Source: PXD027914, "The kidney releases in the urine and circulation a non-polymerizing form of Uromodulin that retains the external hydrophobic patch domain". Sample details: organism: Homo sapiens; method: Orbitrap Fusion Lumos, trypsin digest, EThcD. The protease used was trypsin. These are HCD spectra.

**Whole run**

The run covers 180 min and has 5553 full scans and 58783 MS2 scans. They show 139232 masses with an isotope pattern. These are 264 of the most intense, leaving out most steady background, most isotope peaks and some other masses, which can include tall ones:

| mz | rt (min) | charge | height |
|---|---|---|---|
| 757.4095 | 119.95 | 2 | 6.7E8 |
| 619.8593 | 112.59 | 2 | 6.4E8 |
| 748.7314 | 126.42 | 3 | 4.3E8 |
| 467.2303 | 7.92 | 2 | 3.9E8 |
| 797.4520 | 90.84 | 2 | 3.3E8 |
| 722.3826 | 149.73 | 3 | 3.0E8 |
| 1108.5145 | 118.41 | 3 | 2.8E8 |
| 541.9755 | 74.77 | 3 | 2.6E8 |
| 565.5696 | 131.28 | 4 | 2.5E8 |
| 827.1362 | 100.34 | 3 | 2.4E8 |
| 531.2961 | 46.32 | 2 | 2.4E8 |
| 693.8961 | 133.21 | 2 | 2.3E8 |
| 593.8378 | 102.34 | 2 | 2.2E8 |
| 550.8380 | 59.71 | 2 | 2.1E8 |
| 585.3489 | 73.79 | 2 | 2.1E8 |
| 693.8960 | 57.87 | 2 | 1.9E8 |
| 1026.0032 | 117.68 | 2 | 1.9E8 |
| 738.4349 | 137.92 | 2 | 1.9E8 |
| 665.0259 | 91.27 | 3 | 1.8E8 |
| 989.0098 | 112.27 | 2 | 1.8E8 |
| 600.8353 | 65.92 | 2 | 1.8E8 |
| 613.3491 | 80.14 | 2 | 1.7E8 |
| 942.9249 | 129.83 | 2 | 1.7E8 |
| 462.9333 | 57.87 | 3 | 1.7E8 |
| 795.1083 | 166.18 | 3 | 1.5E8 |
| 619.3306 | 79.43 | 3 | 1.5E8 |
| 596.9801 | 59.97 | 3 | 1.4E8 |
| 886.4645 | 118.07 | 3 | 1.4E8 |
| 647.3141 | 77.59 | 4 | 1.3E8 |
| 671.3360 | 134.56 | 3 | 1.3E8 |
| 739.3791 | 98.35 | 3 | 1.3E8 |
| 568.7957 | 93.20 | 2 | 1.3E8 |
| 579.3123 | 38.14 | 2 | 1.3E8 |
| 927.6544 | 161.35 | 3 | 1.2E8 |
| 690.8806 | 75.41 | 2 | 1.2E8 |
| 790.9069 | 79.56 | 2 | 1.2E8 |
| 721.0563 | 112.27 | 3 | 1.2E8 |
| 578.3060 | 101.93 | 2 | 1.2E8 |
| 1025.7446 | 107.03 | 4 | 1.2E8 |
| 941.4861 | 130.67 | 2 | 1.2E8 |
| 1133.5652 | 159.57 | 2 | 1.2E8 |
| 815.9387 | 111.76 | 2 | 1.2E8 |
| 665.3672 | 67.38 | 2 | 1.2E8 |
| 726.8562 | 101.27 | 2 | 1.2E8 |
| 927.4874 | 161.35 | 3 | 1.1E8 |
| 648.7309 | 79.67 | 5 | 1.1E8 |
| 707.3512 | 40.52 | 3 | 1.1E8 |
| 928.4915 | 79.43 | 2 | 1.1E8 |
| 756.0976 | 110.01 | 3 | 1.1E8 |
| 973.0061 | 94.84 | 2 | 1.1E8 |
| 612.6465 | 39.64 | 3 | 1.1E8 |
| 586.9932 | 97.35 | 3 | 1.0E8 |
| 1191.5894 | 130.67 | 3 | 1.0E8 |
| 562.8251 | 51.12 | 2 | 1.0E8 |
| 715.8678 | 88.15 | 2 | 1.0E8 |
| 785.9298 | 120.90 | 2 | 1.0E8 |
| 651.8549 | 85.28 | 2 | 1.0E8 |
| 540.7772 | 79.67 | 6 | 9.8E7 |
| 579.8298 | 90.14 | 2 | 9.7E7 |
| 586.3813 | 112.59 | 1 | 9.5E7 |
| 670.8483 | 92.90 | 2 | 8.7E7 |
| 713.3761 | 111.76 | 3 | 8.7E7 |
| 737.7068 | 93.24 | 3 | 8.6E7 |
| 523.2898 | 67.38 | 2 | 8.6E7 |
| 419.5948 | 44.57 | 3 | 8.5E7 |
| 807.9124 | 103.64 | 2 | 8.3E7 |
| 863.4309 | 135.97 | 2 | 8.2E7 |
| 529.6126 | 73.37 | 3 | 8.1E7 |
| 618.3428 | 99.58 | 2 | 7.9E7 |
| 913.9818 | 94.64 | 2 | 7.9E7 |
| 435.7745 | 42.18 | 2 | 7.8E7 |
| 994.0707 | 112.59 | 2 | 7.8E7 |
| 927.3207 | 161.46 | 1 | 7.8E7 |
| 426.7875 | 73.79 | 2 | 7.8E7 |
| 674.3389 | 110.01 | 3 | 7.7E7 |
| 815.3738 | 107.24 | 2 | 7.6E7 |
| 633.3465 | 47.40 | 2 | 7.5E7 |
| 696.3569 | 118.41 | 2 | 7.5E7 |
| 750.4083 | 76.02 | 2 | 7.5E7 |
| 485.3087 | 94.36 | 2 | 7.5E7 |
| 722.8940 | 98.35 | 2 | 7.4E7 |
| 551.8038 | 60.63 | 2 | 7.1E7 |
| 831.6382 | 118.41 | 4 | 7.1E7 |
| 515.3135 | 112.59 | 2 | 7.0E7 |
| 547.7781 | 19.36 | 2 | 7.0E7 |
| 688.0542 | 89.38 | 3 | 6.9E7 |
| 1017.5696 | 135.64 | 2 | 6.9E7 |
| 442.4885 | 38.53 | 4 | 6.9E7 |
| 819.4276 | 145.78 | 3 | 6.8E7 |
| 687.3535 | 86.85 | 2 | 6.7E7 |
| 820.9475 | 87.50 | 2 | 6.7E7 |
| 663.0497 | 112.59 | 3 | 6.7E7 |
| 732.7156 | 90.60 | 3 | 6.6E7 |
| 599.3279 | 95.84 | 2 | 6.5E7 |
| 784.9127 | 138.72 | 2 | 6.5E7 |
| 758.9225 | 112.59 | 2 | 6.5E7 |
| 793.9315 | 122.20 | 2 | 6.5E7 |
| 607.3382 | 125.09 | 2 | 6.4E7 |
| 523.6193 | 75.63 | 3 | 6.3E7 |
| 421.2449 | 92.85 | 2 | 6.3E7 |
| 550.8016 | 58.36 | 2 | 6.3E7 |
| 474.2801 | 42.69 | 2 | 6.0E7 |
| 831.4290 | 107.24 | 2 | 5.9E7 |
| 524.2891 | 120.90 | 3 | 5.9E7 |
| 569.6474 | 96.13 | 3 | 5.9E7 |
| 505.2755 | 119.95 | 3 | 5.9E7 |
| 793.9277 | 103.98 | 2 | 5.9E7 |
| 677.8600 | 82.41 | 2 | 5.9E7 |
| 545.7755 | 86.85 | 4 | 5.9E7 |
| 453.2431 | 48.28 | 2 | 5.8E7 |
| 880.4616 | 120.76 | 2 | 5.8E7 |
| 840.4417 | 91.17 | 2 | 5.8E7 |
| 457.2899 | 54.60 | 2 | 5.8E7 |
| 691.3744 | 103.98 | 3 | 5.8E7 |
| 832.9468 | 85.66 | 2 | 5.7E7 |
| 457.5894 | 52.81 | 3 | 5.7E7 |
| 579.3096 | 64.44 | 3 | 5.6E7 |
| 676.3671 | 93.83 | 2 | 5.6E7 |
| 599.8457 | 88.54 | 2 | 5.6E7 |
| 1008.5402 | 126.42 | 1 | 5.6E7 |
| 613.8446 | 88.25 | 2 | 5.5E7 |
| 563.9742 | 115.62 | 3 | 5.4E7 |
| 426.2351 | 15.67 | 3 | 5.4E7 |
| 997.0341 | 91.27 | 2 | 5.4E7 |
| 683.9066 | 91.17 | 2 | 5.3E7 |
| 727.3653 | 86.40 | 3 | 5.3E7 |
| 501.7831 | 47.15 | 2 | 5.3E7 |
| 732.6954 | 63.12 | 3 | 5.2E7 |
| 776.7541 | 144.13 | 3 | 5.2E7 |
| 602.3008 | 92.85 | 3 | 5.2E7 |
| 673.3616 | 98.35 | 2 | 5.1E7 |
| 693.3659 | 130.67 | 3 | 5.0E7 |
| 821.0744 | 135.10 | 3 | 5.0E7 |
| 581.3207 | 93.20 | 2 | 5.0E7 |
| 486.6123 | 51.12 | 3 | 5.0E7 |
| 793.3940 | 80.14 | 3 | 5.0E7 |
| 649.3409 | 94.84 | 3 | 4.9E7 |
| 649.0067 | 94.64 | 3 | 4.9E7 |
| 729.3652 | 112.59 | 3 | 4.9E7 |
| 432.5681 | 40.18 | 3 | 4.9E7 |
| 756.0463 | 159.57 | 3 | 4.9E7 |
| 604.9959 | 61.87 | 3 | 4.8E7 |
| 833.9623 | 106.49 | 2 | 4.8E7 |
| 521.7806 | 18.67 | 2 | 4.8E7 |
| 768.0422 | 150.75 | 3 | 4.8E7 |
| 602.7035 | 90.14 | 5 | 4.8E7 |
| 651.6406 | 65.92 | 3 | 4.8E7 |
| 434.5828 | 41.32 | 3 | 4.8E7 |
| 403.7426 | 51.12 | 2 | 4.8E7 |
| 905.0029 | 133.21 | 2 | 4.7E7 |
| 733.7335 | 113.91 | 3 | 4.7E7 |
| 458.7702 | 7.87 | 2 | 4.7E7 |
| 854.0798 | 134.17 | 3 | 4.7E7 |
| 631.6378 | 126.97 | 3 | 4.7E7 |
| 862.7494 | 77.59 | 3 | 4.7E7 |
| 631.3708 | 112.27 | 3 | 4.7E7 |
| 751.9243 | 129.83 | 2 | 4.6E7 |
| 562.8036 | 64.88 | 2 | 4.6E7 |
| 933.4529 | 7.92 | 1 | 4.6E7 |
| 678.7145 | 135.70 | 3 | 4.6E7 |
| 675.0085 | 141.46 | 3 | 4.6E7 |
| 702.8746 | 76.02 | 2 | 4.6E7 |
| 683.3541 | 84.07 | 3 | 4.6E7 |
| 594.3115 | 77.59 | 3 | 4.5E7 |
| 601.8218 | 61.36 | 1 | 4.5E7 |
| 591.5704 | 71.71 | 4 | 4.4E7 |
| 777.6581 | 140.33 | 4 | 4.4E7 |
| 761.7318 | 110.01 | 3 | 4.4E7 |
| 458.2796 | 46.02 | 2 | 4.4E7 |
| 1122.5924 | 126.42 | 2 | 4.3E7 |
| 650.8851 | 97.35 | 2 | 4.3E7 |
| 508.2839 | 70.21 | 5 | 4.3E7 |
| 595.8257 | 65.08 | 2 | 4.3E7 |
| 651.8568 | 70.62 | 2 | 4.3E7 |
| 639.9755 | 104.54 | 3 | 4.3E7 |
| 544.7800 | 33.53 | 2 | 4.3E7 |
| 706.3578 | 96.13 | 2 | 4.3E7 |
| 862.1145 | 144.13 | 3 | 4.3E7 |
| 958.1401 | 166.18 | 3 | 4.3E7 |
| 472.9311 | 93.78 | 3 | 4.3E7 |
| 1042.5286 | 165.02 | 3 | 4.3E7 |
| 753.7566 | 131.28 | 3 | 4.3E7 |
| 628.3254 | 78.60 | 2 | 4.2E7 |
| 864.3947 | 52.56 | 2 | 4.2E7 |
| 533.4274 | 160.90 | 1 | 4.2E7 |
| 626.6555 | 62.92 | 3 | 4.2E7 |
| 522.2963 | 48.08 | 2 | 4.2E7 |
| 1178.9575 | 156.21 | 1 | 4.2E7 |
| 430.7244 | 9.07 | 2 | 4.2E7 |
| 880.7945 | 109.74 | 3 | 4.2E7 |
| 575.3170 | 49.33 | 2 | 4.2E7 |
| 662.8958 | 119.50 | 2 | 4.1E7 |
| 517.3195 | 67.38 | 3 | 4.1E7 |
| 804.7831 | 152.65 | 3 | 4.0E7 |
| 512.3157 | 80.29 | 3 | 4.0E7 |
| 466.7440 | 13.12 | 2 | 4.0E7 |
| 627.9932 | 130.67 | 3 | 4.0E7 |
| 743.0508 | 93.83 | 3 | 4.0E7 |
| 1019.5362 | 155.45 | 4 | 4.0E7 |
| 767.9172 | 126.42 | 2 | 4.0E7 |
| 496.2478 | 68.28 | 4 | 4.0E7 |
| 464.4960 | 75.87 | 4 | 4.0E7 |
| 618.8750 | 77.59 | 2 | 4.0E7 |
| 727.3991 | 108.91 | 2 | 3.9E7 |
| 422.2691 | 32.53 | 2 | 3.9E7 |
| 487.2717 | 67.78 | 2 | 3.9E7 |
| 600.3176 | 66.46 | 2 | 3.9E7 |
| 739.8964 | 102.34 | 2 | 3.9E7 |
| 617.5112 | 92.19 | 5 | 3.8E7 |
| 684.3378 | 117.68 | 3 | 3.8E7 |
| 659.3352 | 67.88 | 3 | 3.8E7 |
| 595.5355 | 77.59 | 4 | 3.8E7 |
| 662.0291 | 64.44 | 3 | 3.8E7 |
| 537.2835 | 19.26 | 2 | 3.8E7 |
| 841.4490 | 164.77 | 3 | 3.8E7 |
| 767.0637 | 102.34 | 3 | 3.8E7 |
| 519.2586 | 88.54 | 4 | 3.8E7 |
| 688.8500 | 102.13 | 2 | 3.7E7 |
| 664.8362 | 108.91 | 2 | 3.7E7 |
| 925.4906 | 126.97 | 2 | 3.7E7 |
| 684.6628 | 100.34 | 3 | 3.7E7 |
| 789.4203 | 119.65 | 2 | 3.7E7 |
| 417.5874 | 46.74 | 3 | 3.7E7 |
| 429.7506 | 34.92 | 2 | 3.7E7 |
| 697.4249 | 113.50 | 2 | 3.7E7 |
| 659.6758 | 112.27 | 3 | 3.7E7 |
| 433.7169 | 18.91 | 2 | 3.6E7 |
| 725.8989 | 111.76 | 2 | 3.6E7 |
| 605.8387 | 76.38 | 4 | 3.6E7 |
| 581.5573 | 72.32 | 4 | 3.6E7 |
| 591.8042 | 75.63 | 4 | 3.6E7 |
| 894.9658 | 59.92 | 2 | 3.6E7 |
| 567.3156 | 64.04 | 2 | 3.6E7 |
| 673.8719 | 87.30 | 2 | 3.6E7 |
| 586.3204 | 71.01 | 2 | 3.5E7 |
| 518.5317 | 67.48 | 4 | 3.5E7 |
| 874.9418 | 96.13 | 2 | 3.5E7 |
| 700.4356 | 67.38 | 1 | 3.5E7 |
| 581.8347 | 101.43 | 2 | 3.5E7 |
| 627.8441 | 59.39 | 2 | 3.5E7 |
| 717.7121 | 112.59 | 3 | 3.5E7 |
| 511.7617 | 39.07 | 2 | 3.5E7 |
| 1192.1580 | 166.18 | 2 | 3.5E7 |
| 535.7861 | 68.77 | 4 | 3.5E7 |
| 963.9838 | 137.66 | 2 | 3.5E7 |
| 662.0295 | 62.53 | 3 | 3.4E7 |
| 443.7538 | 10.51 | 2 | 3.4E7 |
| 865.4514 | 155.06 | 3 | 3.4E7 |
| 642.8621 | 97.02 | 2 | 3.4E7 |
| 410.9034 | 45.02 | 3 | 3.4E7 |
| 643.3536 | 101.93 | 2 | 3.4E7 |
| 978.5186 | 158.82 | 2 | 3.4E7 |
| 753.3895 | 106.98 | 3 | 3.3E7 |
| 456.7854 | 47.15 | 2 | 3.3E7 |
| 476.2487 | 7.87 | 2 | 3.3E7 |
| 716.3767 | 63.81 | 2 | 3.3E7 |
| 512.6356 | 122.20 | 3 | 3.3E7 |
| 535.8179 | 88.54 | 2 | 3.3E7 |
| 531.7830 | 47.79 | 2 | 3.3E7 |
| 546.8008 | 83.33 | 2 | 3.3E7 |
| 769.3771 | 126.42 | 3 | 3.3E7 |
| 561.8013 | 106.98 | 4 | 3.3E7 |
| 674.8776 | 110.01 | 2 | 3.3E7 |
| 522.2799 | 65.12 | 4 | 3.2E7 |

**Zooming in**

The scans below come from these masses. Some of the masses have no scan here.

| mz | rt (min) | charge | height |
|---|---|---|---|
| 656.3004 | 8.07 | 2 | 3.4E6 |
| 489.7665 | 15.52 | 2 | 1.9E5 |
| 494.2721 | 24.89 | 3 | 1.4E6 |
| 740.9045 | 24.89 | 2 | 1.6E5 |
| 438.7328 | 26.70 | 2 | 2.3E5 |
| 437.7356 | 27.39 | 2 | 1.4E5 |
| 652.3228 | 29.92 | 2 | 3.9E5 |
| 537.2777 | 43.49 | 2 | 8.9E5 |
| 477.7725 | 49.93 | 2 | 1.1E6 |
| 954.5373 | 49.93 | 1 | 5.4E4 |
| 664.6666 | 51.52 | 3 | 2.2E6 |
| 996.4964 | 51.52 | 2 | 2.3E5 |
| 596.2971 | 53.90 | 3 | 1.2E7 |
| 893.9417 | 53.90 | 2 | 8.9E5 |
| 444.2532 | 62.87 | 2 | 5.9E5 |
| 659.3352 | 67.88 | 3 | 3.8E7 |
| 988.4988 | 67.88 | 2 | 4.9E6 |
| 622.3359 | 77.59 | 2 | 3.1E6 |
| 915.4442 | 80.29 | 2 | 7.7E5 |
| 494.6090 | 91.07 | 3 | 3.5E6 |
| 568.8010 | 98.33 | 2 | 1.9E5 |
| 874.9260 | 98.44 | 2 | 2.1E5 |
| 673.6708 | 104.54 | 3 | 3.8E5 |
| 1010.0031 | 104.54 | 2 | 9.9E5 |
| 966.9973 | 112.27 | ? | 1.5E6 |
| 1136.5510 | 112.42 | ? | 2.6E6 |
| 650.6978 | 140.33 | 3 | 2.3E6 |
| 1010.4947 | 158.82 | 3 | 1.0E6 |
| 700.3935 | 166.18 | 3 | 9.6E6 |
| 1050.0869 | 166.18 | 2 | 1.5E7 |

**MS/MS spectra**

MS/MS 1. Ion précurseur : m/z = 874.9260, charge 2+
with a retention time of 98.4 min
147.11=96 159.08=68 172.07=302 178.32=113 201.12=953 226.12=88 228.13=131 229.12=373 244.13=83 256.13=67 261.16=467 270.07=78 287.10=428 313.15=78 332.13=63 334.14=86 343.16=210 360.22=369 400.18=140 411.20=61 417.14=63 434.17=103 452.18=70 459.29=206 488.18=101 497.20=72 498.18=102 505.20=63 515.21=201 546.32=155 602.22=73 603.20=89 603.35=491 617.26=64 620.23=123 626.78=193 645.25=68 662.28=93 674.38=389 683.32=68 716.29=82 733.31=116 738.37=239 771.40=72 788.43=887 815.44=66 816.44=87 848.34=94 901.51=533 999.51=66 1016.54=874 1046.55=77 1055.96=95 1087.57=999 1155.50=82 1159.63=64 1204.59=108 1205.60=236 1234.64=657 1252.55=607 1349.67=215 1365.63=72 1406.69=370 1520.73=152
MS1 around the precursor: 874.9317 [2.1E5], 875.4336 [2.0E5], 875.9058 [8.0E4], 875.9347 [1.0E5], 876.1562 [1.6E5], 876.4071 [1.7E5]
Top candidate: DINGDFADINAGSVVNK
Probability correct: 99%
Explained peaks: 147.11: y1; 172.07: int(NG); 201.12: a2; 228.13: int(IN); 229.12: b2; 244.13: y2-NH3; 261.16: y2; 287.10: int(NGD); 334.14: int(DFA); 343.16: b3; 360.22: y3; 400.18: b4; 434.17: int(NGDF); 459.29: y4; 497.20: b5-H2O; 498.18: b5-NH3; 515.21: b5; 546.32: y5; 603.35: y6; 645.25: b6-NH3; 662.28: b6; 674.38: y7; 716.29: b7-NH3; 733.31: b7; 771.40: y8-NH3; 788.43: y8; 848.34: b8; 901.51: y9; 999.51: y10-NH3; 1016.54: y10; 1087.57: y11; 1234.64: y12; 1349.67: y13; 1406.69: y14; 1520.73: y15

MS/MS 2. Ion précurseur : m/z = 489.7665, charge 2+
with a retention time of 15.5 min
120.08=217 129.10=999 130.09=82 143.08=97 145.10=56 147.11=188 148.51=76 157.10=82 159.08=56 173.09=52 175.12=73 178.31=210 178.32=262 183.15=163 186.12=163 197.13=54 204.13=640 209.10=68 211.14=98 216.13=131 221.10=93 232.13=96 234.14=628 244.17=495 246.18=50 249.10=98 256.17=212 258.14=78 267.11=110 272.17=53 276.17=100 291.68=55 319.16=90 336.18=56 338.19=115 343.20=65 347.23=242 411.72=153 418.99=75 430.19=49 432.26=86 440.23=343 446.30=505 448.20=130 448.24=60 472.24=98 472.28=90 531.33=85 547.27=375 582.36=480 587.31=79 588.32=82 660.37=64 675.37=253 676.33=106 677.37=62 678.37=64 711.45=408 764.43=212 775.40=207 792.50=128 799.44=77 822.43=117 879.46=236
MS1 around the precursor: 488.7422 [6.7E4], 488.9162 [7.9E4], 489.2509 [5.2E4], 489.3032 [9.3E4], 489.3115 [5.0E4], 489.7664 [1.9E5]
Top candidate: VGFKVEDGK
Probability correct: 99%
Explained peaks: 120.08: imm. F; 129.10: a2; 130.09: y1-NH3; 147.11: y1; 157.10: b2; 186.12: y2-H2O; 204.13: y2; 276.17: a3; 319.16: y3; 338.19: y6²⁺; 411.72: y7²⁺; 430.19: y4-H2O; 432.26: b4; 440.23: y8²⁺; 448.20: y4; 472.24: int(KVED); 531.33: b5; 547.27: y5; 660.37: b6; 675.37: y6; 775.40: b7; 822.43: y7; 879.46: y8

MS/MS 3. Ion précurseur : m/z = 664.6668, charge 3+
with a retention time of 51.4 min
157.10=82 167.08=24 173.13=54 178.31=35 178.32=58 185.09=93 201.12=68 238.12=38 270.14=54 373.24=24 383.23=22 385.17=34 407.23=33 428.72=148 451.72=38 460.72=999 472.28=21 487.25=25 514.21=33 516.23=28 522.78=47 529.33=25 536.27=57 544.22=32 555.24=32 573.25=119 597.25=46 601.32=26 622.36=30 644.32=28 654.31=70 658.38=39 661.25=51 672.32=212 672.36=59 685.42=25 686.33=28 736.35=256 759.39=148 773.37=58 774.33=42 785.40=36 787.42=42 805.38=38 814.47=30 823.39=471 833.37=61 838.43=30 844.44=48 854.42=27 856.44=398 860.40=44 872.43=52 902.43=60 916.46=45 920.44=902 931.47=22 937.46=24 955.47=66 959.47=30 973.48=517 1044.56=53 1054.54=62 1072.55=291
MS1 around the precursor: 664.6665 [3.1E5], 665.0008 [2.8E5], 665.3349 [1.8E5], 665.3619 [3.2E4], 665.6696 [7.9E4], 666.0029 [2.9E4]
Top candidate: LSSIKEEEGVPSAEEM[Oxidation]IK
Probability correct: 99%
Explained peaks: 157.10: int(GV); 167.08: int(PS-H2O); 173.13: a2; 185.09: int(PS); 201.12: b2; 270.14: b3-H2O; 383.23: b4-H2O; 385.17: int(PSAE); 407.23: y3; 428.72: y8-CH4SO²⁺; 451.72: y8-H2O²⁺; 460.72: y8²⁺; 472.28: y4-CH4SO; 487.25: b9²⁺; 514.21: int(PSAEE); 516.23: int(KEEE); 529.33: b5; 536.27: y4; 601.32: y5-CH4SO; 658.38: b6; 661.25: int(PSAEEM[Oxidation]); 672.36: y6-CH4SO; 736.35: y6; 759.39: y7-CH4SO; 787.42: b7; 805.38: y7-H2O; 823.39: y7; 856.44: y8-CH4SO; 902.43: y8-H2O; 916.46: b8; 920.44: y8; 955.47: b9-H2O; 973.48: b9; 1044.56: a10; 1054.54: b10-H2O; 1072.55: b10

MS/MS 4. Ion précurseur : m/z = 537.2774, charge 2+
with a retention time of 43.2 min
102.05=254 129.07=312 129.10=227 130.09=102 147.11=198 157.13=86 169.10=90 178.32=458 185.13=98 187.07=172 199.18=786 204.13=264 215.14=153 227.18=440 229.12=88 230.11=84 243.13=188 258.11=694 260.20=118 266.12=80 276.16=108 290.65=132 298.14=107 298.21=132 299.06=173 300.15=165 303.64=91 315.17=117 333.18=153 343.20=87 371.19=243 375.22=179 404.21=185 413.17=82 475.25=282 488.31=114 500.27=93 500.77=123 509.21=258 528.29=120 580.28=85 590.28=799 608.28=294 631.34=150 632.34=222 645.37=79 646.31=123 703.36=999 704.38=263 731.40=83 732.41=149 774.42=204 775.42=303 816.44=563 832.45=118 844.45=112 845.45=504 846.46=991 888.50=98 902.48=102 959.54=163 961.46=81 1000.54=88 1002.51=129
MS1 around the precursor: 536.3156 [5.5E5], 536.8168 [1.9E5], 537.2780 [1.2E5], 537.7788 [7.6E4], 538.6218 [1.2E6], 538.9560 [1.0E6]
Top candidate: AGELLDAAEGK
Probability correct: 99%
Explained peaks: 102.05: imm. E; 129.07: b2; 129.10: y1-H2O; 130.09: y1-NH3; 147.11: y1; 204.13: y2; 230.11: a3; 258.11: b3; 300.15: int(GEL); 315.17: y3-H2O; 333.18: y3; 343.20: a4; 371.19: b4; 404.21: y4; 475.25: y5; 590.28: y6; 703.36: y7; 816.44: y8; 1002.51: y10

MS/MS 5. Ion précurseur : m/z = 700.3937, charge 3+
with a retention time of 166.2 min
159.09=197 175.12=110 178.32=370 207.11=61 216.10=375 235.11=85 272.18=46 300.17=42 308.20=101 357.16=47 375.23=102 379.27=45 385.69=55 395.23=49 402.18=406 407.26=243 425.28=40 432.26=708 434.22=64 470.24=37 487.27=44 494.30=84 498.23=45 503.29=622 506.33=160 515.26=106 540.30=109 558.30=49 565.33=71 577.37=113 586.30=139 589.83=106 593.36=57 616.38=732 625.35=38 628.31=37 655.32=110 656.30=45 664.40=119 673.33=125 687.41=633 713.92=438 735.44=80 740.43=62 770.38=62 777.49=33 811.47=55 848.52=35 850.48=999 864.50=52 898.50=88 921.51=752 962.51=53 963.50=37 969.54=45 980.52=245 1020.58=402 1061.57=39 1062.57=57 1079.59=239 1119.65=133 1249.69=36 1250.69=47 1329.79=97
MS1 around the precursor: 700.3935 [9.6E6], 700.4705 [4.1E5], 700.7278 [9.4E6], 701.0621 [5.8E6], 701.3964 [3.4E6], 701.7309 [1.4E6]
Top candidate: TNWLASPPLVVAYALAGTVR
Probability correct: 99%
Explained peaks: 159.09: imm. W; 175.12: y1; 207.11: int(AY-CO); 216.10: b2; 235.11: int(AY); 272.18: int(WL-CO); 300.17: int(WL); 308.20: int(PPL); 375.23: y3; 395.23: int(SPPL); 402.18: b3; 407.26: int(PPLV); 432.26: y4; 487.27: a4; 498.23: b4-NH3; 503.29: y5; 506.33: int(PPLVV); 515.26: b4; 558.30: a5; 577.37: int(PPLVVA); 586.30: b5; 616.38: y6; 655.32: b6-H2O; 656.30: b6-NH3; 673.33: b6; 687.41: y7; 713.92: y14²⁺; 770.38: b7; 850.48: y8; 921.51: y9; 962.51: b9-H2O; 963.50: b9-NH3; 980.52: b9; 1020.58: y10; 1061.57: b10-H2O; 1062.57: b10-NH3; 1079.59: b10; 1119.65: y11; 1249.69: b12; 1250.69: b12 iso1; 1329.79: y13

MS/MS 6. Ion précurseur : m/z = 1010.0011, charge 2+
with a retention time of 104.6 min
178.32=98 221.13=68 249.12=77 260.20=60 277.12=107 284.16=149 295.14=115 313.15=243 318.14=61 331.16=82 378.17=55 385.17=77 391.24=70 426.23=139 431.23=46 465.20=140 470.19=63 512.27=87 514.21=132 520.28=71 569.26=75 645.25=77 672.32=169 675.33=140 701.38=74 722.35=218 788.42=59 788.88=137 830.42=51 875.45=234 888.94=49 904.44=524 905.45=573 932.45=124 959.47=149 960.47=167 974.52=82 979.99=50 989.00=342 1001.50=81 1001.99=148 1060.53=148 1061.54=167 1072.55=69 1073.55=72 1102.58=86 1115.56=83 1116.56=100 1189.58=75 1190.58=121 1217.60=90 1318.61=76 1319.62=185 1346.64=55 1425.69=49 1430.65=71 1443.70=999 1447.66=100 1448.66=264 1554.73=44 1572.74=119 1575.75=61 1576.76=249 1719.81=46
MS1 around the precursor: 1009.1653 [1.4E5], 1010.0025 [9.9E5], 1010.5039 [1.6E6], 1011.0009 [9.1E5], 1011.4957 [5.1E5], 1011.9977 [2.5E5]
Top candidate: [Carbamyl]-LSSIKEEEGVPSAEEMIK
Probability correct: 85%
Runners-up: something else 15%
Explained peaks: 260.20: y2; 284.16: int(VPS); 313.15: b3-H2O; 331.16: b3; 385.17: int(PSAE); 391.24: y3; 426.23: b4-H2O; 514.21: int(PSAEE); 520.28: y4; 645.25: int(PSAEEM); 701.38: b6; 830.42: b7; 904.44: y8; 905.45: y8 iso1; 959.47: b8; 960.47: b8 iso1; 1001.50: p-NH3²⁺; 1001.99: p-NH3²⁺ iso1; 1060.53: y10; 1061.54: y10 iso1; 1115.56: b10; 1116.56: b10 iso1; 1189.58: y11; 1318.61: y12; 1447.66: y13; 1575.75: y14

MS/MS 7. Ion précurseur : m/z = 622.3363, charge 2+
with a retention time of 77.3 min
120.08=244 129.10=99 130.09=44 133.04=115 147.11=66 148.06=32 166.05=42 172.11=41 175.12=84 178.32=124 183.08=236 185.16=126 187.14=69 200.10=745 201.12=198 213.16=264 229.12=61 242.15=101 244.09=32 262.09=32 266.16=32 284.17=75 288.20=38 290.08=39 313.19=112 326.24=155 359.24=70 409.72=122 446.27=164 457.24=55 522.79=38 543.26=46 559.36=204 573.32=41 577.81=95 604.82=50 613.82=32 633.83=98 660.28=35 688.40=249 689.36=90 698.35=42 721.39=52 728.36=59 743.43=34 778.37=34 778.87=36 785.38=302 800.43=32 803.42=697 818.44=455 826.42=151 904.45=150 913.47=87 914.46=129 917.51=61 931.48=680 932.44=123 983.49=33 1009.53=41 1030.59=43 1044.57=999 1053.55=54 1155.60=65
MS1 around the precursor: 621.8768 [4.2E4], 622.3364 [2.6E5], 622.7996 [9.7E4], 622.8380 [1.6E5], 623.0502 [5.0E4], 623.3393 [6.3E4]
Top candidate: AQLQDELSALR
Probability correct: 99%
Explained peaks: 172.11: a2; 175.12: y1; 183.08: b2-NH3; 200.10: b2; 201.12: int(LS); 242.15: int(QL); 244.09: int(QD); 288.20: y2; 313.19: b3; 359.24: y3; 446.27: y4; 457.24: y8-H2O²⁺; 522.79: y9²⁺; 559.36: y5; 577.81: y10-H2O²⁺; 613.82: p-NH3²⁺; 688.40: y6; 803.42: y7; 913.47: y8-H2O; 914.46: y8-NH3; 931.48: y8; 1044.57: y9; 1155.60: y10-NH3
Another precursor seems to contribute: DLVRDEGFC[Carbamidomethyl]EGGVNIHYLEHK, charge 4, m/z 622.55; its peaks: 147.11: y1; 229.12: b2; 284.17: y2; 689.36: y5; 728.36: b6; 785.38: b7; 826.42: y6; 932.44: b8; 1053.55: y8

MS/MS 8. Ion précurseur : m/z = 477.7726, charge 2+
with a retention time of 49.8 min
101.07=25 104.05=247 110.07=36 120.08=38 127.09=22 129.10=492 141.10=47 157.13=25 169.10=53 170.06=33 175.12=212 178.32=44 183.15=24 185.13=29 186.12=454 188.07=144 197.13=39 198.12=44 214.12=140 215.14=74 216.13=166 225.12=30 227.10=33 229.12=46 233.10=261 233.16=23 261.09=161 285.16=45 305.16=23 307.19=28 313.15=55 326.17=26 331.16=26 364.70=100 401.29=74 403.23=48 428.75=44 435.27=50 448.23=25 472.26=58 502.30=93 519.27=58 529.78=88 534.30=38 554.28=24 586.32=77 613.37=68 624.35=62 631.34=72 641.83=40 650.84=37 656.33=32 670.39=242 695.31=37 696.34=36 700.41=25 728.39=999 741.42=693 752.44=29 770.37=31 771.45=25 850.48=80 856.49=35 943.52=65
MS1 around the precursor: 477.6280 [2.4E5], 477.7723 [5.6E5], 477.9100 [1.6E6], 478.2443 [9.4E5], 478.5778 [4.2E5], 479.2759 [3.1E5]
Top candidate: NVAGPDLLR
Probability correct: 99%
Explained peaks: 175.12: y1; 186.12: a2; 214.12: b2; 285.16: b3; 307.19: y5²⁺; 326.17: int(PDL); 401.29: y3; 613.37: y5; 670.39: y6; 741.42: y7
Another precursor seems to contribute: GC[Carbamidomethyl]AQRPQDLLNHAC[Carbamidomethyl]LR, charge 4, m/z 477.99; its peaks: 448.23: y3; 519.27: y4; 656.33: y5; 770.37: y6

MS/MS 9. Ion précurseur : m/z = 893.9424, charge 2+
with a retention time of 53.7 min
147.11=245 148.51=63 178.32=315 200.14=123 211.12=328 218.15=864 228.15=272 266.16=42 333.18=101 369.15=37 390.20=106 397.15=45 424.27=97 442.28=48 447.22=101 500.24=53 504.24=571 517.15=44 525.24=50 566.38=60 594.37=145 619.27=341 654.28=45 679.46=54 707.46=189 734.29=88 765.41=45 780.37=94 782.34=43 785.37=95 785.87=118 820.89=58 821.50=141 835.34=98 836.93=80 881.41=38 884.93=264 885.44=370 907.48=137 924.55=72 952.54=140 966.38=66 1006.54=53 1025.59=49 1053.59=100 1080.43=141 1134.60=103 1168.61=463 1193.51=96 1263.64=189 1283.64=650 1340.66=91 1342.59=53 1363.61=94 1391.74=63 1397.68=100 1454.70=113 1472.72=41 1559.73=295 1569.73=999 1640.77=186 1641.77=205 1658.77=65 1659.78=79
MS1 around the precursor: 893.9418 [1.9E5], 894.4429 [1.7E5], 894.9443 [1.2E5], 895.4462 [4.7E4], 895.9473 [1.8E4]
Top candidate: ARPVGILNMTDDGGGDAK
Probability correct: 99%
Explained peaks: 147.11: y1; 200.14: y2-H2O; 211.12: b2-NH3; 218.15: y2; 228.15: b2; 333.18: y3; 390.20: y4; 424.27: b4; 447.22: y5; 504.24: y6; 566.38: a6; 594.37: b6; 619.27: y7; 679.46: a7; 707.46: b7; 734.29: y8; 780.37: y16²⁺; 785.37: b16²⁺; 785.87: b16²⁺ iso1; 820.89: b17²⁺; 821.50: b8; 835.34: y9; 884.93: p-H2O²⁺; 885.44: p-H2O²⁺ iso1; 924.55: a9; 952.54: b9; 966.38: y10; 1025.59: a10; 1053.59: b10; 1080.43: y11; 1168.61: b11; 1193.51: y12; 1283.64: b12; 1340.66: b13; 1363.61: y14; 1397.68: b14; 1454.70: b15; 1559.73: y16; 1569.73: b16; 1640.77: b17; 1641.77: b17 iso1

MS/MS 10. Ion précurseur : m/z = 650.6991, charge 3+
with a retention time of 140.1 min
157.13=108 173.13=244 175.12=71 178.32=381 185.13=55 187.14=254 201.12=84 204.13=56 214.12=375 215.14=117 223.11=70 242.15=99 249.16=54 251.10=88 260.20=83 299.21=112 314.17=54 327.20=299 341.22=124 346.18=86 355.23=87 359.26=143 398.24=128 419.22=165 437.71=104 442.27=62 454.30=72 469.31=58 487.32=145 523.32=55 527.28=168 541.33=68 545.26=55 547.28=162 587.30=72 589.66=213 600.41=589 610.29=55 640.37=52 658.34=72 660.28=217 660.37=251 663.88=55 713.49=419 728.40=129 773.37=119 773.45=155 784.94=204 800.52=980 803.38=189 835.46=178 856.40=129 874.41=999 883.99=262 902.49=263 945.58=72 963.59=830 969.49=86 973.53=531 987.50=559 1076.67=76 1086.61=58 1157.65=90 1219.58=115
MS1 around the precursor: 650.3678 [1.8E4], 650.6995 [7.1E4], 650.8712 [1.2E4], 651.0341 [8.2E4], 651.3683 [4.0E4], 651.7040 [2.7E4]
Top candidate: TLDKESEAIYSIIQVIK
Probability correct: 99%
Explained peaks: 157.13: int(AI-CO); 173.13: int(SI-CO); 185.13: int(AI); 187.14: a2; 201.12: int(SI); 215.14: b2; 223.11: int(YS-CO); 242.15: int(IQ); 251.10: int(YS); 260.20: y2; 314.17: int(EAI); 341.22: int(IQV); 355.23: int(IIQ); 359.26: y3; 437.71: b8²⁺; 442.27: int(SIIQ); 454.30: int(IIQV); 469.31: y4-H2O; 487.32: y4; 587.30: b5; 600.41: y5; 610.29: b11-H2O²⁺; 713.49: y6; 800.52: y7; 803.38: b7; 856.40: b8-H2O; 874.41: b8; 902.49: b16²⁺; 945.58: y8-H2O; 963.59: y8; 969.49: b9-H2O; 987.50: b9; 1076.67: y9; 1219.58: b11-H2O

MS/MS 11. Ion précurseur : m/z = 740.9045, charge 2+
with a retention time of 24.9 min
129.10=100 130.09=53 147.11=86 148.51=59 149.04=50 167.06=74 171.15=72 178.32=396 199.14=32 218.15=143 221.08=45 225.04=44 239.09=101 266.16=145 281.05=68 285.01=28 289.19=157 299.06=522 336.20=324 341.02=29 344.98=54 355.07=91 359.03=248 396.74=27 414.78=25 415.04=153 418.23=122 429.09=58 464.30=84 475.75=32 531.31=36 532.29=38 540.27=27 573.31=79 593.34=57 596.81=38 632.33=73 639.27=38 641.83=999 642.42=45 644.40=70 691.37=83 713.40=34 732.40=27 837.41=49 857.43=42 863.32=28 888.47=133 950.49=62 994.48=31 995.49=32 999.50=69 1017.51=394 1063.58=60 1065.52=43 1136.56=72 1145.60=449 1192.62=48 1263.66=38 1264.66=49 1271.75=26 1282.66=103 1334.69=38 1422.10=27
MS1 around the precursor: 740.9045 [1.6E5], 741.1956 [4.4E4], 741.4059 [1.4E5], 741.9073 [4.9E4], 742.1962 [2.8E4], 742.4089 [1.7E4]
Top candidate: VVHKEEDLIEAAK
Probability correct: 99%
Explained peaks: 129.10: y1-H2O; 130.09: y1-NH3; 147.11: y1; 171.15: a2; 199.14: b2; 218.15: y2; 266.16: int(HK); 289.19: y3; 336.20: b3; 418.23: y4; 464.30: b4; 475.75: b8²⁺; 531.31: y5; 532.29: b9²⁺; 573.31: y10²⁺; 593.34: b5; 596.81: b10²⁺; 632.33: b11²⁺; 641.83: y11²⁺; 644.40: y6; 691.37: y12²⁺; 732.40: p-NH3²⁺; 837.41: b7; 888.47: y8; 950.49: b8; 999.50: y9-H2O; 1017.51: y9; 1063.58: b9; 1145.60: y10; 1192.62: b10; 1263.66: b11; 1264.66: y11-H2O; 1282.66: y11; 1334.69: b12

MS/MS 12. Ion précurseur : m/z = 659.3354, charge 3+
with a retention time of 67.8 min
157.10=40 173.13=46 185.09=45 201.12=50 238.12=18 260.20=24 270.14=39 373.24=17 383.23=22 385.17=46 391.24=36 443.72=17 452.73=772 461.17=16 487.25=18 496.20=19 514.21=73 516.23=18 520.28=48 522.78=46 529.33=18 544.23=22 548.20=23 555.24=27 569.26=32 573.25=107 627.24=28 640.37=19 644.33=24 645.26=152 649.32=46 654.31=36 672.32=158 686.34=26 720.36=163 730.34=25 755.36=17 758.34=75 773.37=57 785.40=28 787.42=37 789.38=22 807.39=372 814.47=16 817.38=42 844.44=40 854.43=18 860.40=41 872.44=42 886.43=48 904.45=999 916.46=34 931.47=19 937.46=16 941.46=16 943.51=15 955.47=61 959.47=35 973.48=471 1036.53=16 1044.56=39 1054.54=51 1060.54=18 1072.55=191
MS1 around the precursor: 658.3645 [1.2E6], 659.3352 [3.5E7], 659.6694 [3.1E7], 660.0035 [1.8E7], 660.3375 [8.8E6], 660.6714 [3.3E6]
Relative to scan 3, this peptide measures about 15.99 Da lighter. Recurring here: that scan's b2, b5, b7, b8, b9, b9²⁺ and b10. Moved by the same mass: that scan's y3 to 391.24, y4 to 520.28, y6 to 720.36, y7 to 807.39, y8 to 904.45.
Top candidate: LSSIKEEEGVPSAEEMIK
Probability correct: 99%
Explained peaks: 157.10: int(GV); 173.13: a2; 185.09: int(PS); 201.12: b2; 260.20: y2; 270.14: b3-H2O; 383.23: b4-H2O; 385.17: int(PSAE); 391.24: y3; 443.72: y8-H2O²⁺; 452.73: y8²⁺; 461.17: int(AEEM); 487.25: b9²⁺; 514.21: int(PSAEE); 516.23: int(KEEE); 520.28: y4; 529.33: b5; 640.37: b6-H2O; 645.26: int(PSAEEM); 649.32: y5; 720.36: y6; 787.42: b7; 789.38: y7-H2O; 807.39: y7; 886.43: y8-H2O; 904.45: y8; 916.46: b8; 955.47: b9-H2O; 973.48: b9; 1044.56: a10; 1054.54: b10-H2O; 1060.54: y10; 1072.55: b10

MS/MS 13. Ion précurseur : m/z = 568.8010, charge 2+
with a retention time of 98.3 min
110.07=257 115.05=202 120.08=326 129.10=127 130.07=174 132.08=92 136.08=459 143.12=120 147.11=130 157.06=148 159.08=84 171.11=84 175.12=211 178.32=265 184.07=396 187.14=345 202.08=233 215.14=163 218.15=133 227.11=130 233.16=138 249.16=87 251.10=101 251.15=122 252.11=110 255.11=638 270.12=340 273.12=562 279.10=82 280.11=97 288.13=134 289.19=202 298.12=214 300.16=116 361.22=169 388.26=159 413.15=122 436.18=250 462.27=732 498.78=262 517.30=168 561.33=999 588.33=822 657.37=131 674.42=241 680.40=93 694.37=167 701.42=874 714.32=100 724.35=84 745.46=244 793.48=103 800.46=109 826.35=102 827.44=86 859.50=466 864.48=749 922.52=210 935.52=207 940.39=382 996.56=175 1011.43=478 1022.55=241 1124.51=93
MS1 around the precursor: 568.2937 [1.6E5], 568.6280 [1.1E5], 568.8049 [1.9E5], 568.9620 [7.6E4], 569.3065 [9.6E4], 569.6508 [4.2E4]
Top candidate: [Carbamyl]-ASAYIAEVAAK
Probability correct: 90%
Explained peaks: 115.05: b1; 129.10: y1-H2O; 136.08: imm. Y; 143.12: int(VA-CO); 147.11: y1; 159.08: int(SA); 171.11: int(VA); 184.07: b2-H2O; 202.08: b2; 218.15: y2; 255.11: b3-H2O; 273.12: b3; 289.19: y3; 300.16: int(AEV); 388.26: y4; 436.18: b4; 517.30: y5; 588.33: y6; 701.42: y7; 864.48: y8; 935.52: y9; 1022.55: y10

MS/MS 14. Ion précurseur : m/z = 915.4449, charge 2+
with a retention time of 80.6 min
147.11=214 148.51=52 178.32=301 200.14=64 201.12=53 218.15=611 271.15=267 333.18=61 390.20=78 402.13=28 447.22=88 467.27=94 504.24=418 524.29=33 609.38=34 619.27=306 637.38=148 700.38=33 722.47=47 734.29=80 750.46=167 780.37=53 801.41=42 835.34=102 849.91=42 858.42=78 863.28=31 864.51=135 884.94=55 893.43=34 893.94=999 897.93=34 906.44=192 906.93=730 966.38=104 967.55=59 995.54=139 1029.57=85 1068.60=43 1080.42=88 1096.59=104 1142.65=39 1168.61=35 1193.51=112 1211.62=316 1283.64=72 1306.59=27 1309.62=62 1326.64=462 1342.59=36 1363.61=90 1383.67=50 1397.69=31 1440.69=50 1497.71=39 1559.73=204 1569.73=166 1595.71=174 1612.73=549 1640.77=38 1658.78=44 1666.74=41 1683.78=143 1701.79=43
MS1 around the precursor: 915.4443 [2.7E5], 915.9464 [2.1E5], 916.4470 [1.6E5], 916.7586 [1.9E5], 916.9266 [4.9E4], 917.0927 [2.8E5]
Against scan 9, the neutral mass is about 43.00 Da heavier. The peaks in common include scan 9's y8, y9, y10, y11, y12, y14, y16 and y16²⁺. Shifted by that mass: that scan's b2 to 271.15, b4 to 467.27, b6 to 637.38, b7 to 750.46, b8 to 864.51.
Top candidate: [Carbamyl]-ARPVGILNMTDDGGGDAK
Probability correct: 80%
Runners-up: something else 20%
Explained peaks: 147.11: y1; 200.14: y2-H2O; 201.12: y2-NH3; 218.15: y2; 271.15: b2; 333.18: y3; 390.20: y4; 447.22: y5; 467.27: b4; 504.24: y6; 524.29: b5; 609.38: a6; 619.27: y7; 637.38: b6; 722.47: a7; 734.29: y8; 750.46: b7; 780.37: y16²⁺; 835.34: y9; 849.91: y17-NH3²⁺; 858.42: y17²⁺; 864.51: b8; 906.44: p-H2O²⁺; 906.93: p-NH3²⁺; 966.38: y10; 967.55: a9; 995.54: b9; 1068.60: a10; 1080.42: y11; 1096.59: b10; 1193.51: y12; 1211.62: b11; 1306.59: y13; 1309.62: b12-NH3; 1326.64: b12; 1363.61: y14; 1383.67: b13; 1440.69: b14; 1497.71: b15; 1559.73: y16; 1595.71: b16-NH3; 1612.73: b16; 1666.74: b17-NH3; 1683.78: b17

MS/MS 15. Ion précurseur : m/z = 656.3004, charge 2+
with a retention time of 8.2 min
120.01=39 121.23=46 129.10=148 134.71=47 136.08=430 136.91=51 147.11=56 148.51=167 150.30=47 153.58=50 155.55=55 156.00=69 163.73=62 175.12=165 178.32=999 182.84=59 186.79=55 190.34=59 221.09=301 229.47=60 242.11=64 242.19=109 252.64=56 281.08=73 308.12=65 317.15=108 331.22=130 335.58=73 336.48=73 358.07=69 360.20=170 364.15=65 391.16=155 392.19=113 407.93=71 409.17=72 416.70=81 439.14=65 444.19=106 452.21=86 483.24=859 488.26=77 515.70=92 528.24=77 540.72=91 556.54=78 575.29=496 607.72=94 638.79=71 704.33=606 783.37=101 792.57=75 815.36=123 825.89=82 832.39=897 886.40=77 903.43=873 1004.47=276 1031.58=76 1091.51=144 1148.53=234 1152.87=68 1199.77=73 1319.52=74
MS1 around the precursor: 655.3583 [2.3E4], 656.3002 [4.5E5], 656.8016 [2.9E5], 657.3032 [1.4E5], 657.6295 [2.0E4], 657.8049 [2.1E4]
Top candidate: YGSTAQESQANR
Probability correct: 99%
Explained peaks: 136.08: imm. Y; 175.12: y1; 221.09: b2; 308.12: b3; 317.15: int(GSTA); 360.20: y3; 391.16: b4-H2O; 409.17: b4; 416.70: y7²⁺; 452.21: y8²⁺; 488.26: y4; 575.29: y5; 704.33: y6; 815.36: y7-NH3; 832.39: y7; 886.40: y8-NH3; 903.43: y8; 1004.47: y9; 1091.51: y10; 1148.53: y11

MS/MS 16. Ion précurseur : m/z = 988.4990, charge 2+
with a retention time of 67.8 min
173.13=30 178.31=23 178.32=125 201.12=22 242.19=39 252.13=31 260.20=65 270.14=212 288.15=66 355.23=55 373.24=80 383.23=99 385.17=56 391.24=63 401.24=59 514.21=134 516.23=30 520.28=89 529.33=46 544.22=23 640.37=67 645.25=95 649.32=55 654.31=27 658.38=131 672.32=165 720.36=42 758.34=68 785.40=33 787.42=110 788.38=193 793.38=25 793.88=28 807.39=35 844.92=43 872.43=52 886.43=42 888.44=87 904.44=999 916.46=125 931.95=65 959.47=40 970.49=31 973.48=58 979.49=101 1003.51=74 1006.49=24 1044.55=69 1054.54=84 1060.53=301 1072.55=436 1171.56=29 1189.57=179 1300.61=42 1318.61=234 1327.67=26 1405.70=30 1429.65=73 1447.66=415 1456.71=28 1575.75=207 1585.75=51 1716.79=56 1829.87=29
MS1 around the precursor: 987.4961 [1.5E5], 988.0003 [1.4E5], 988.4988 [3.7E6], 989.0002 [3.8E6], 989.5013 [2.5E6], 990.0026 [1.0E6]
The same neutral mass as scan 12, at another charge and at about the same time. The peaks in common include that scan's y2, y3, y4, y5, y6, y7, y8 and y10.
Top candidate: LSSIKEEEGVPSAEEMIK
Probability correct: 99%
Explained peaks: 173.13: a2; 201.12: b2; 242.19: y2-H2O; 260.20: y2; 270.14: b3-H2O; 288.15: b3; 373.24: a4; 383.23: b4-H2O; 385.17: int(PSAE); 391.24: y3; 401.24: b4; 514.21: int(PSAEE); 516.23: int(KEEE); 520.28: y4; 529.33: b5; 640.37: b6-H2O; 645.25: int(PSAEEM); 649.32: y5; 658.38: b6; 720.36: y6; 787.42: b7; 788.38: y14²⁺; 793.38: b15²⁺; 793.88: b15²⁺ iso1; 807.39: y7; 844.92: y15²⁺; 886.43: y8-H2O; 888.44: y16²⁺; 904.44: y8; 916.46: b8; 931.95: y17²⁺; 973.48: b9; 979.49: p-H2O²⁺; 1003.51: y9; 1044.55: a10; 1054.54: b10-H2O; 1060.53: y10; 1072.55: b10; 1171.56: y11-H2O; 1189.57: y11; 1300.61: y12-H2O; 1318.61: y12; 1327.67: b13; 1429.65: y13-H2O; 1447.66: y13; 1456.71: b14; 1575.75: y14; 1585.75: b15; 1716.79: b16; 1829.87: b17

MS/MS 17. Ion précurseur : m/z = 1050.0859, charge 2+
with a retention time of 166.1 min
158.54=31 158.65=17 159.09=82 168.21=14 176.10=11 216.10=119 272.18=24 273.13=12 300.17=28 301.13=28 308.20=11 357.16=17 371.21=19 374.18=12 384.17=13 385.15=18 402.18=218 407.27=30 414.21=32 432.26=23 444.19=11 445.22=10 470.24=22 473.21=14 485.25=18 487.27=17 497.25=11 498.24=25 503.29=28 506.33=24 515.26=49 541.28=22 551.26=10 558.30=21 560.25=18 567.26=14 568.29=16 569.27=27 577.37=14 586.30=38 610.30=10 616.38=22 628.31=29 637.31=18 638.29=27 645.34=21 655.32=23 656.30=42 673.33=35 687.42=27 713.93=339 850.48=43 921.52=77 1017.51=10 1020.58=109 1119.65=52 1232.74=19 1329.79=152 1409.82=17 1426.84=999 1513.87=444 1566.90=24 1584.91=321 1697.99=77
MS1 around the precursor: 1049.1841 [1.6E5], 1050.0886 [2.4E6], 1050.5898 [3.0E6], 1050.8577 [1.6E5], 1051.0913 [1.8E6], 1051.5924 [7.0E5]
The same neutral mass as scan 5, at another charge and at about the same time. Shared peaks include scan 5's y6, y7, y8, y9, y10, y11, y13 and y14²⁺.
Top candidate: TNWLASPPLVVAYALAGTVR
Probability correct: 99%
Explained peaks: 159.09: imm. W; 216.10: b2; 272.18: int(WL-CO); 273.13: int(NW-CO); 300.17: int(WL); 301.13: int(NW); 308.20: int(PPL); 371.21: int(WLA); 374.18: a3; 384.17: b3-H2O; 385.15: b3-NH3; 402.18: b3; 407.27: int(PPLV); 414.21: int(NWL); 432.26: y4; 485.25: int(NWLA); 487.27: a4; 497.25: b4-H2O; 498.24: b4-NH3; 503.29: y5; 506.33: int(PPLVV); 515.26: b4; 558.30: a5; 568.29: b5-H2O; 569.27: b5-NH3; 577.37: int(PPLVVA); 586.30: b5; 616.38: y6; 645.34: a6; 655.32: b6-H2O; 656.30: b6-NH3; 673.33: b6; 687.42: y7; 713.93: y14²⁺; 850.48: y8; 921.52: y9; 1020.58: y10; 1119.65: y11; 1232.74: y12; 1329.79: y13; 1409.82: y14-NH3; 1426.84: y14; 1513.87: y15; 1566.90: y16-H2O; 1584.91: y16; 1697.99: y17

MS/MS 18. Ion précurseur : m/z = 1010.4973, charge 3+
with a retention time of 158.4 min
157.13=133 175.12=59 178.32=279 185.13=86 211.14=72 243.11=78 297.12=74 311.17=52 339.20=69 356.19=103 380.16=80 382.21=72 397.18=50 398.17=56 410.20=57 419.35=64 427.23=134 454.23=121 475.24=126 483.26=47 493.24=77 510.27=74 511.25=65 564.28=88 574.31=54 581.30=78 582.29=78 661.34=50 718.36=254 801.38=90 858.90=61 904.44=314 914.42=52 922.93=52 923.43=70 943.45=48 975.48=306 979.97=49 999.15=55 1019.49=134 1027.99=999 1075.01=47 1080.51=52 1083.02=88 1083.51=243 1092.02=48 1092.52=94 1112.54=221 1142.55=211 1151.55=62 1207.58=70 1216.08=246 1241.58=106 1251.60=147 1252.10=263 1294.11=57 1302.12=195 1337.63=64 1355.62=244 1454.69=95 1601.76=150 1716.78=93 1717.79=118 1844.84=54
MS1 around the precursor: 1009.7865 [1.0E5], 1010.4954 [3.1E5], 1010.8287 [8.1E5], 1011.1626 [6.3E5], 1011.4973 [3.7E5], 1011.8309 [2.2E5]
Top candidate: ALGNATAFTQPLQDFVNEHAWGSVWNR
Probability correct: 99%
Explained peaks: 157.13: a2; 175.12: y1; 185.13: b2; 211.14: int(PL); 243.11: int(GNA); 339.20: int(QPL); 356.19: b4; 410.20: b5-NH3; 427.23: b5; 454.23: int(PLQD); 475.24: y3; 510.27: b6-H2O; 511.25: b6-NH3; 574.31: y4; 581.30: b7-H2O; 582.29: b7-NH3; 661.34: y5; 718.36: y6; 801.38: y13²⁺; 858.90: y14²⁺; 904.44: y7; 914.42: y15-NH3²⁺; 922.93: y15²⁺; 923.43: y15²⁺ iso1; 975.48: b10; 1019.49: b19-NH3²⁺; 1027.99: b19²⁺; 1083.02: y18-H2O²⁺; 1083.51: y18-NH3²⁺; 1092.02: y18²⁺; 1092.52: y18²⁺ iso1; 1112.54: y9; 1142.55: y19²⁺; 1207.58: y20-NH3²⁺; 1216.08: y20²⁺; 1241.58: y10; 1251.60: y21²⁺; 1252.10: y21²⁺ iso1; 1302.12: y22²⁺; 1337.63: y23²⁺; 1355.62: y11; 1454.69: y12; 1601.76: y13; 1716.78: y14; 1717.79: y14 iso1; 1844.84: y15

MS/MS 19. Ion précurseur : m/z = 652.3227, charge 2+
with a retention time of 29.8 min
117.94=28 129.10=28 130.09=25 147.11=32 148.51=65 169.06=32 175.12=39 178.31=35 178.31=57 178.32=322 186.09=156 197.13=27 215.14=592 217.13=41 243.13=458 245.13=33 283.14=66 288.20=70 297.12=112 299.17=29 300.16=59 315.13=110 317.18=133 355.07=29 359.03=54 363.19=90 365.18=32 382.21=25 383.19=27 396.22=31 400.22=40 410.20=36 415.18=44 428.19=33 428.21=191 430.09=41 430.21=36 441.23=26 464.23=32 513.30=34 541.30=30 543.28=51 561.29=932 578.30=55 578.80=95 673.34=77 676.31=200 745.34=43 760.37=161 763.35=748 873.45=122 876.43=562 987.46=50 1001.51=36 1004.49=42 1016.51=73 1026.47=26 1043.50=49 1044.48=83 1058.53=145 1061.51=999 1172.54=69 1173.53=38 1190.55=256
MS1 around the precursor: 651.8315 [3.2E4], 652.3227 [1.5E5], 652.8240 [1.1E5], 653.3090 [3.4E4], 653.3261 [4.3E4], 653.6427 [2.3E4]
Top candidate: IEGQLSDPTSEK
Probability correct: 99%
Explained peaks: 129.10: y1-H2O; 130.09: y1-NH3; 147.11: y1; 186.09: int(GQ); 215.14: a2; 243.13: b2; 297.12: int(EGQ-H2O); 299.17: int(GQL); 300.16: b3; 315.13: int(EGQ); 363.19: y3; 400.22: a4; 410.20: b4-H2O; 415.18: int(PTSE); 428.21: b4; 430.21: y8-NH3²⁺; 464.23: y4; 513.30: a5; 541.30: b5; 543.28: y5-H2O; 561.29: y5; 676.31: y6; 745.34: y7-H2O; 763.35: y7; 876.43: y8; 987.46: y9-NH3; 1004.49: y9; 1043.50: y10-H2O; 1044.48: y10-NH3; 1061.51: y10; 1172.54: y11-H2O; 1173.53: y11-NH3; 1190.55: y11

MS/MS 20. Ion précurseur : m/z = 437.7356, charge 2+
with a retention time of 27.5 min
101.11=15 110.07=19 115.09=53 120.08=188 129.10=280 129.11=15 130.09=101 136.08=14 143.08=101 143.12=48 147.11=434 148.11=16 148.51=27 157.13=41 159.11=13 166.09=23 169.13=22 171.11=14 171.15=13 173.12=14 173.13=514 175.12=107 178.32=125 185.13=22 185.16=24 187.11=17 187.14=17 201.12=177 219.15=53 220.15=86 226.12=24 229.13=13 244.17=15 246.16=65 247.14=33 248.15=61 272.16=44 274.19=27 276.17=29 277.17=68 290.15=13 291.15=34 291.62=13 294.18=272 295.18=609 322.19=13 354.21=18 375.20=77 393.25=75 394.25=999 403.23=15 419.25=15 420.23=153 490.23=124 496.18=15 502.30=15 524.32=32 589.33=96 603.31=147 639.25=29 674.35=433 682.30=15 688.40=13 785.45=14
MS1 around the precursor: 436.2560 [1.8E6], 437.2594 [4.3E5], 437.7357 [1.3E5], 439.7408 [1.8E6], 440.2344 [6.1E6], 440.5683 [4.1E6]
Top candidate: SLALDEAR
Probability correct: 95%
Explained peaks: 173.13: a2; 175.12: y1; 201.12: b2; 229.13: y2-NH3; 244.17: a3; 246.16: y2; 272.16: b3; 375.20: y3; 490.23: y4; 603.31: y5; 674.35: y6
Another precursor seems to contribute: AVKPQPVSVEVR, charge 3, m/z 436.93; its peaks: 171.11: b2; 274.19: y2; 403.23: y3; 502.30: y4; 524.32: b5; 589.33: y5; 688.40: y6; 785.45: y7

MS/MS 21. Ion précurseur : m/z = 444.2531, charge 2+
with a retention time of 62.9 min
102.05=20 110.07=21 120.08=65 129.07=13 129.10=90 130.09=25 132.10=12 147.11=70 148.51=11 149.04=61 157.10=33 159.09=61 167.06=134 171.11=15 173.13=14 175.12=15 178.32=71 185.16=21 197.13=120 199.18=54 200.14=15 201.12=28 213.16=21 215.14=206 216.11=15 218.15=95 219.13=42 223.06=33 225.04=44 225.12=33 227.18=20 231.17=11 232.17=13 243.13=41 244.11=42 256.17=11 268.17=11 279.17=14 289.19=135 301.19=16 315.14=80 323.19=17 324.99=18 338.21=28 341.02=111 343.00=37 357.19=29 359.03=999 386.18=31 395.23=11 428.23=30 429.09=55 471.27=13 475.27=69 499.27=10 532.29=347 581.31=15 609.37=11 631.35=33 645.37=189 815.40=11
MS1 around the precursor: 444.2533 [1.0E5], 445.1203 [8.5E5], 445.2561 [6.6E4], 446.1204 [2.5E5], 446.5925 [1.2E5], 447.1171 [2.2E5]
Top candidate: ELLGWAAK
Probability correct: 99%
Explained peaks: 102.05: a1; 129.10: y1-H2O; 130.09: y1-NH3; 147.11: y1; 159.09: imm. W; 200.14: y2-H2O; 201.12: y2-NH3; 215.14: a2; 218.15: y2; 225.12: b2-H2O; 243.13: b2; 289.19: y3; 315.14: int(GWA); 323.19: y6²⁺; 338.21: b3-H2O; 357.19: int(LGW); 386.18: int(GWAA); 395.23: b4-H2O; 428.23: int(LGWA); 475.27: y4; 532.29: y5; 581.31: b5-H2O; 645.37: y6

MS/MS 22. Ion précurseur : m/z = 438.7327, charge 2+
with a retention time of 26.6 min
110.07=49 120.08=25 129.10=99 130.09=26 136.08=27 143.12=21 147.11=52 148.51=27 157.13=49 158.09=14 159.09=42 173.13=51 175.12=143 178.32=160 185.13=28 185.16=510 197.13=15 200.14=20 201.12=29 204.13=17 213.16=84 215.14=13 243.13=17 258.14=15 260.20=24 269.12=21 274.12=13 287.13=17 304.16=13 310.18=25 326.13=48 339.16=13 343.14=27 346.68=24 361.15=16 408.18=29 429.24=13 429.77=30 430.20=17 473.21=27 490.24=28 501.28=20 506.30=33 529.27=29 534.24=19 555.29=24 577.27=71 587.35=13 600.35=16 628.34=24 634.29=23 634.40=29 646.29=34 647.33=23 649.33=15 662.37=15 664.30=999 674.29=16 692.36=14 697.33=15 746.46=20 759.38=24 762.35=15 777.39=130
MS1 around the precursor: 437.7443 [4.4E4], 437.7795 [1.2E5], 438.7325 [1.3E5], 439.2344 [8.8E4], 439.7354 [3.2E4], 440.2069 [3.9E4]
Top candidate: VISSWER
Probability correct: 99%
Explained peaks: 158.09: y1-NH3; 159.09: imm. W; 173.13: int(IS-CO); 175.12: y1; 185.16: a2; 201.12: int(IS); 213.16: b2; 274.12: int(SW); 287.13: y2-NH3; 304.16: y2; 343.14: int(SSW-H2O); 361.15: int(SSW); 473.21: y3-NH3; 490.24: y3; 555.29: b5-H2O; 577.27: y4; 646.29: y5-H2O; 664.30: y5; 759.38: y6-H2O; 777.39: y6

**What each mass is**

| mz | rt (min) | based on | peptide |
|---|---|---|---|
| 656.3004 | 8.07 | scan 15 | YGSTAQESQANR |
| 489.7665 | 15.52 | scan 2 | VGFKVEDGK |
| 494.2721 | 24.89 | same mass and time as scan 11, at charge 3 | VVHKEEDLIEAAK |
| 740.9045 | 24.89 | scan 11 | VVHKEEDLIEAAK |
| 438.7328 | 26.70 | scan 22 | VISSWER |
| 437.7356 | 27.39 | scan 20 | SLALDEAR |
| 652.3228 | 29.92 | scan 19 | IEGQLSDPTSEK |
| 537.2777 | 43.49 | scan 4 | AGELLDAAEGK |
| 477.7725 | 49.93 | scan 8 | NVAGPDLLR |
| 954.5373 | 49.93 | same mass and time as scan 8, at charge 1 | NVAGPDLLR |
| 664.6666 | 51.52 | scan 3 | LSSIKEEEGVPSAEEM[Oxidation]IK |
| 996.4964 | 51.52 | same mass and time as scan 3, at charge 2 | LSSIKEEEGVPSAEEM[Oxidation]IK |
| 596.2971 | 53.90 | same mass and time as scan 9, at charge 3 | ARPVGILNMTDDGGGDAK |
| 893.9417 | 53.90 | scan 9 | ARPVGILNMTDDGGGDAK |
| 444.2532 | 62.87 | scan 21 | ELLGWAAK |
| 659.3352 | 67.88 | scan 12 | LSSIKEEEGVPSAEEMIK |
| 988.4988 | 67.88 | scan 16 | LSSIKEEEGVPSAEEMIK |
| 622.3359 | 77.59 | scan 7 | AQLQDELSALR |
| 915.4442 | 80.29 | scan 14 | [Carbamyl]-ARPVGILNMTDDGGGDAK (uncertain) |
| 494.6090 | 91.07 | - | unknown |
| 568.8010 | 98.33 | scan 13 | [Carbamyl]-ASAYIAEVAAK |
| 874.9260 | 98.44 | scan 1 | DINGDFADINAGSVVNK |
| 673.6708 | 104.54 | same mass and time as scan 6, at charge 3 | [Carbamyl]-LSSIKEEEGVPSAEEMIK |
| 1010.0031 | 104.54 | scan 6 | [Carbamyl]-LSSIKEEEGVPSAEEMIK |
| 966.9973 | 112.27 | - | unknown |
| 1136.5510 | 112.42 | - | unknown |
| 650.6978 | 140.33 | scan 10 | TLDKESEAIYSIIQVIK |
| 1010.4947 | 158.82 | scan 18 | ALGNATAFTQPLQDFVNEHAWGSVWNR |
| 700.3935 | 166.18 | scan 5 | TNWLASPPLVVAYALAGTVR |
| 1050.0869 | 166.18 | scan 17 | TNWLASPPLVVAYALAGTVR |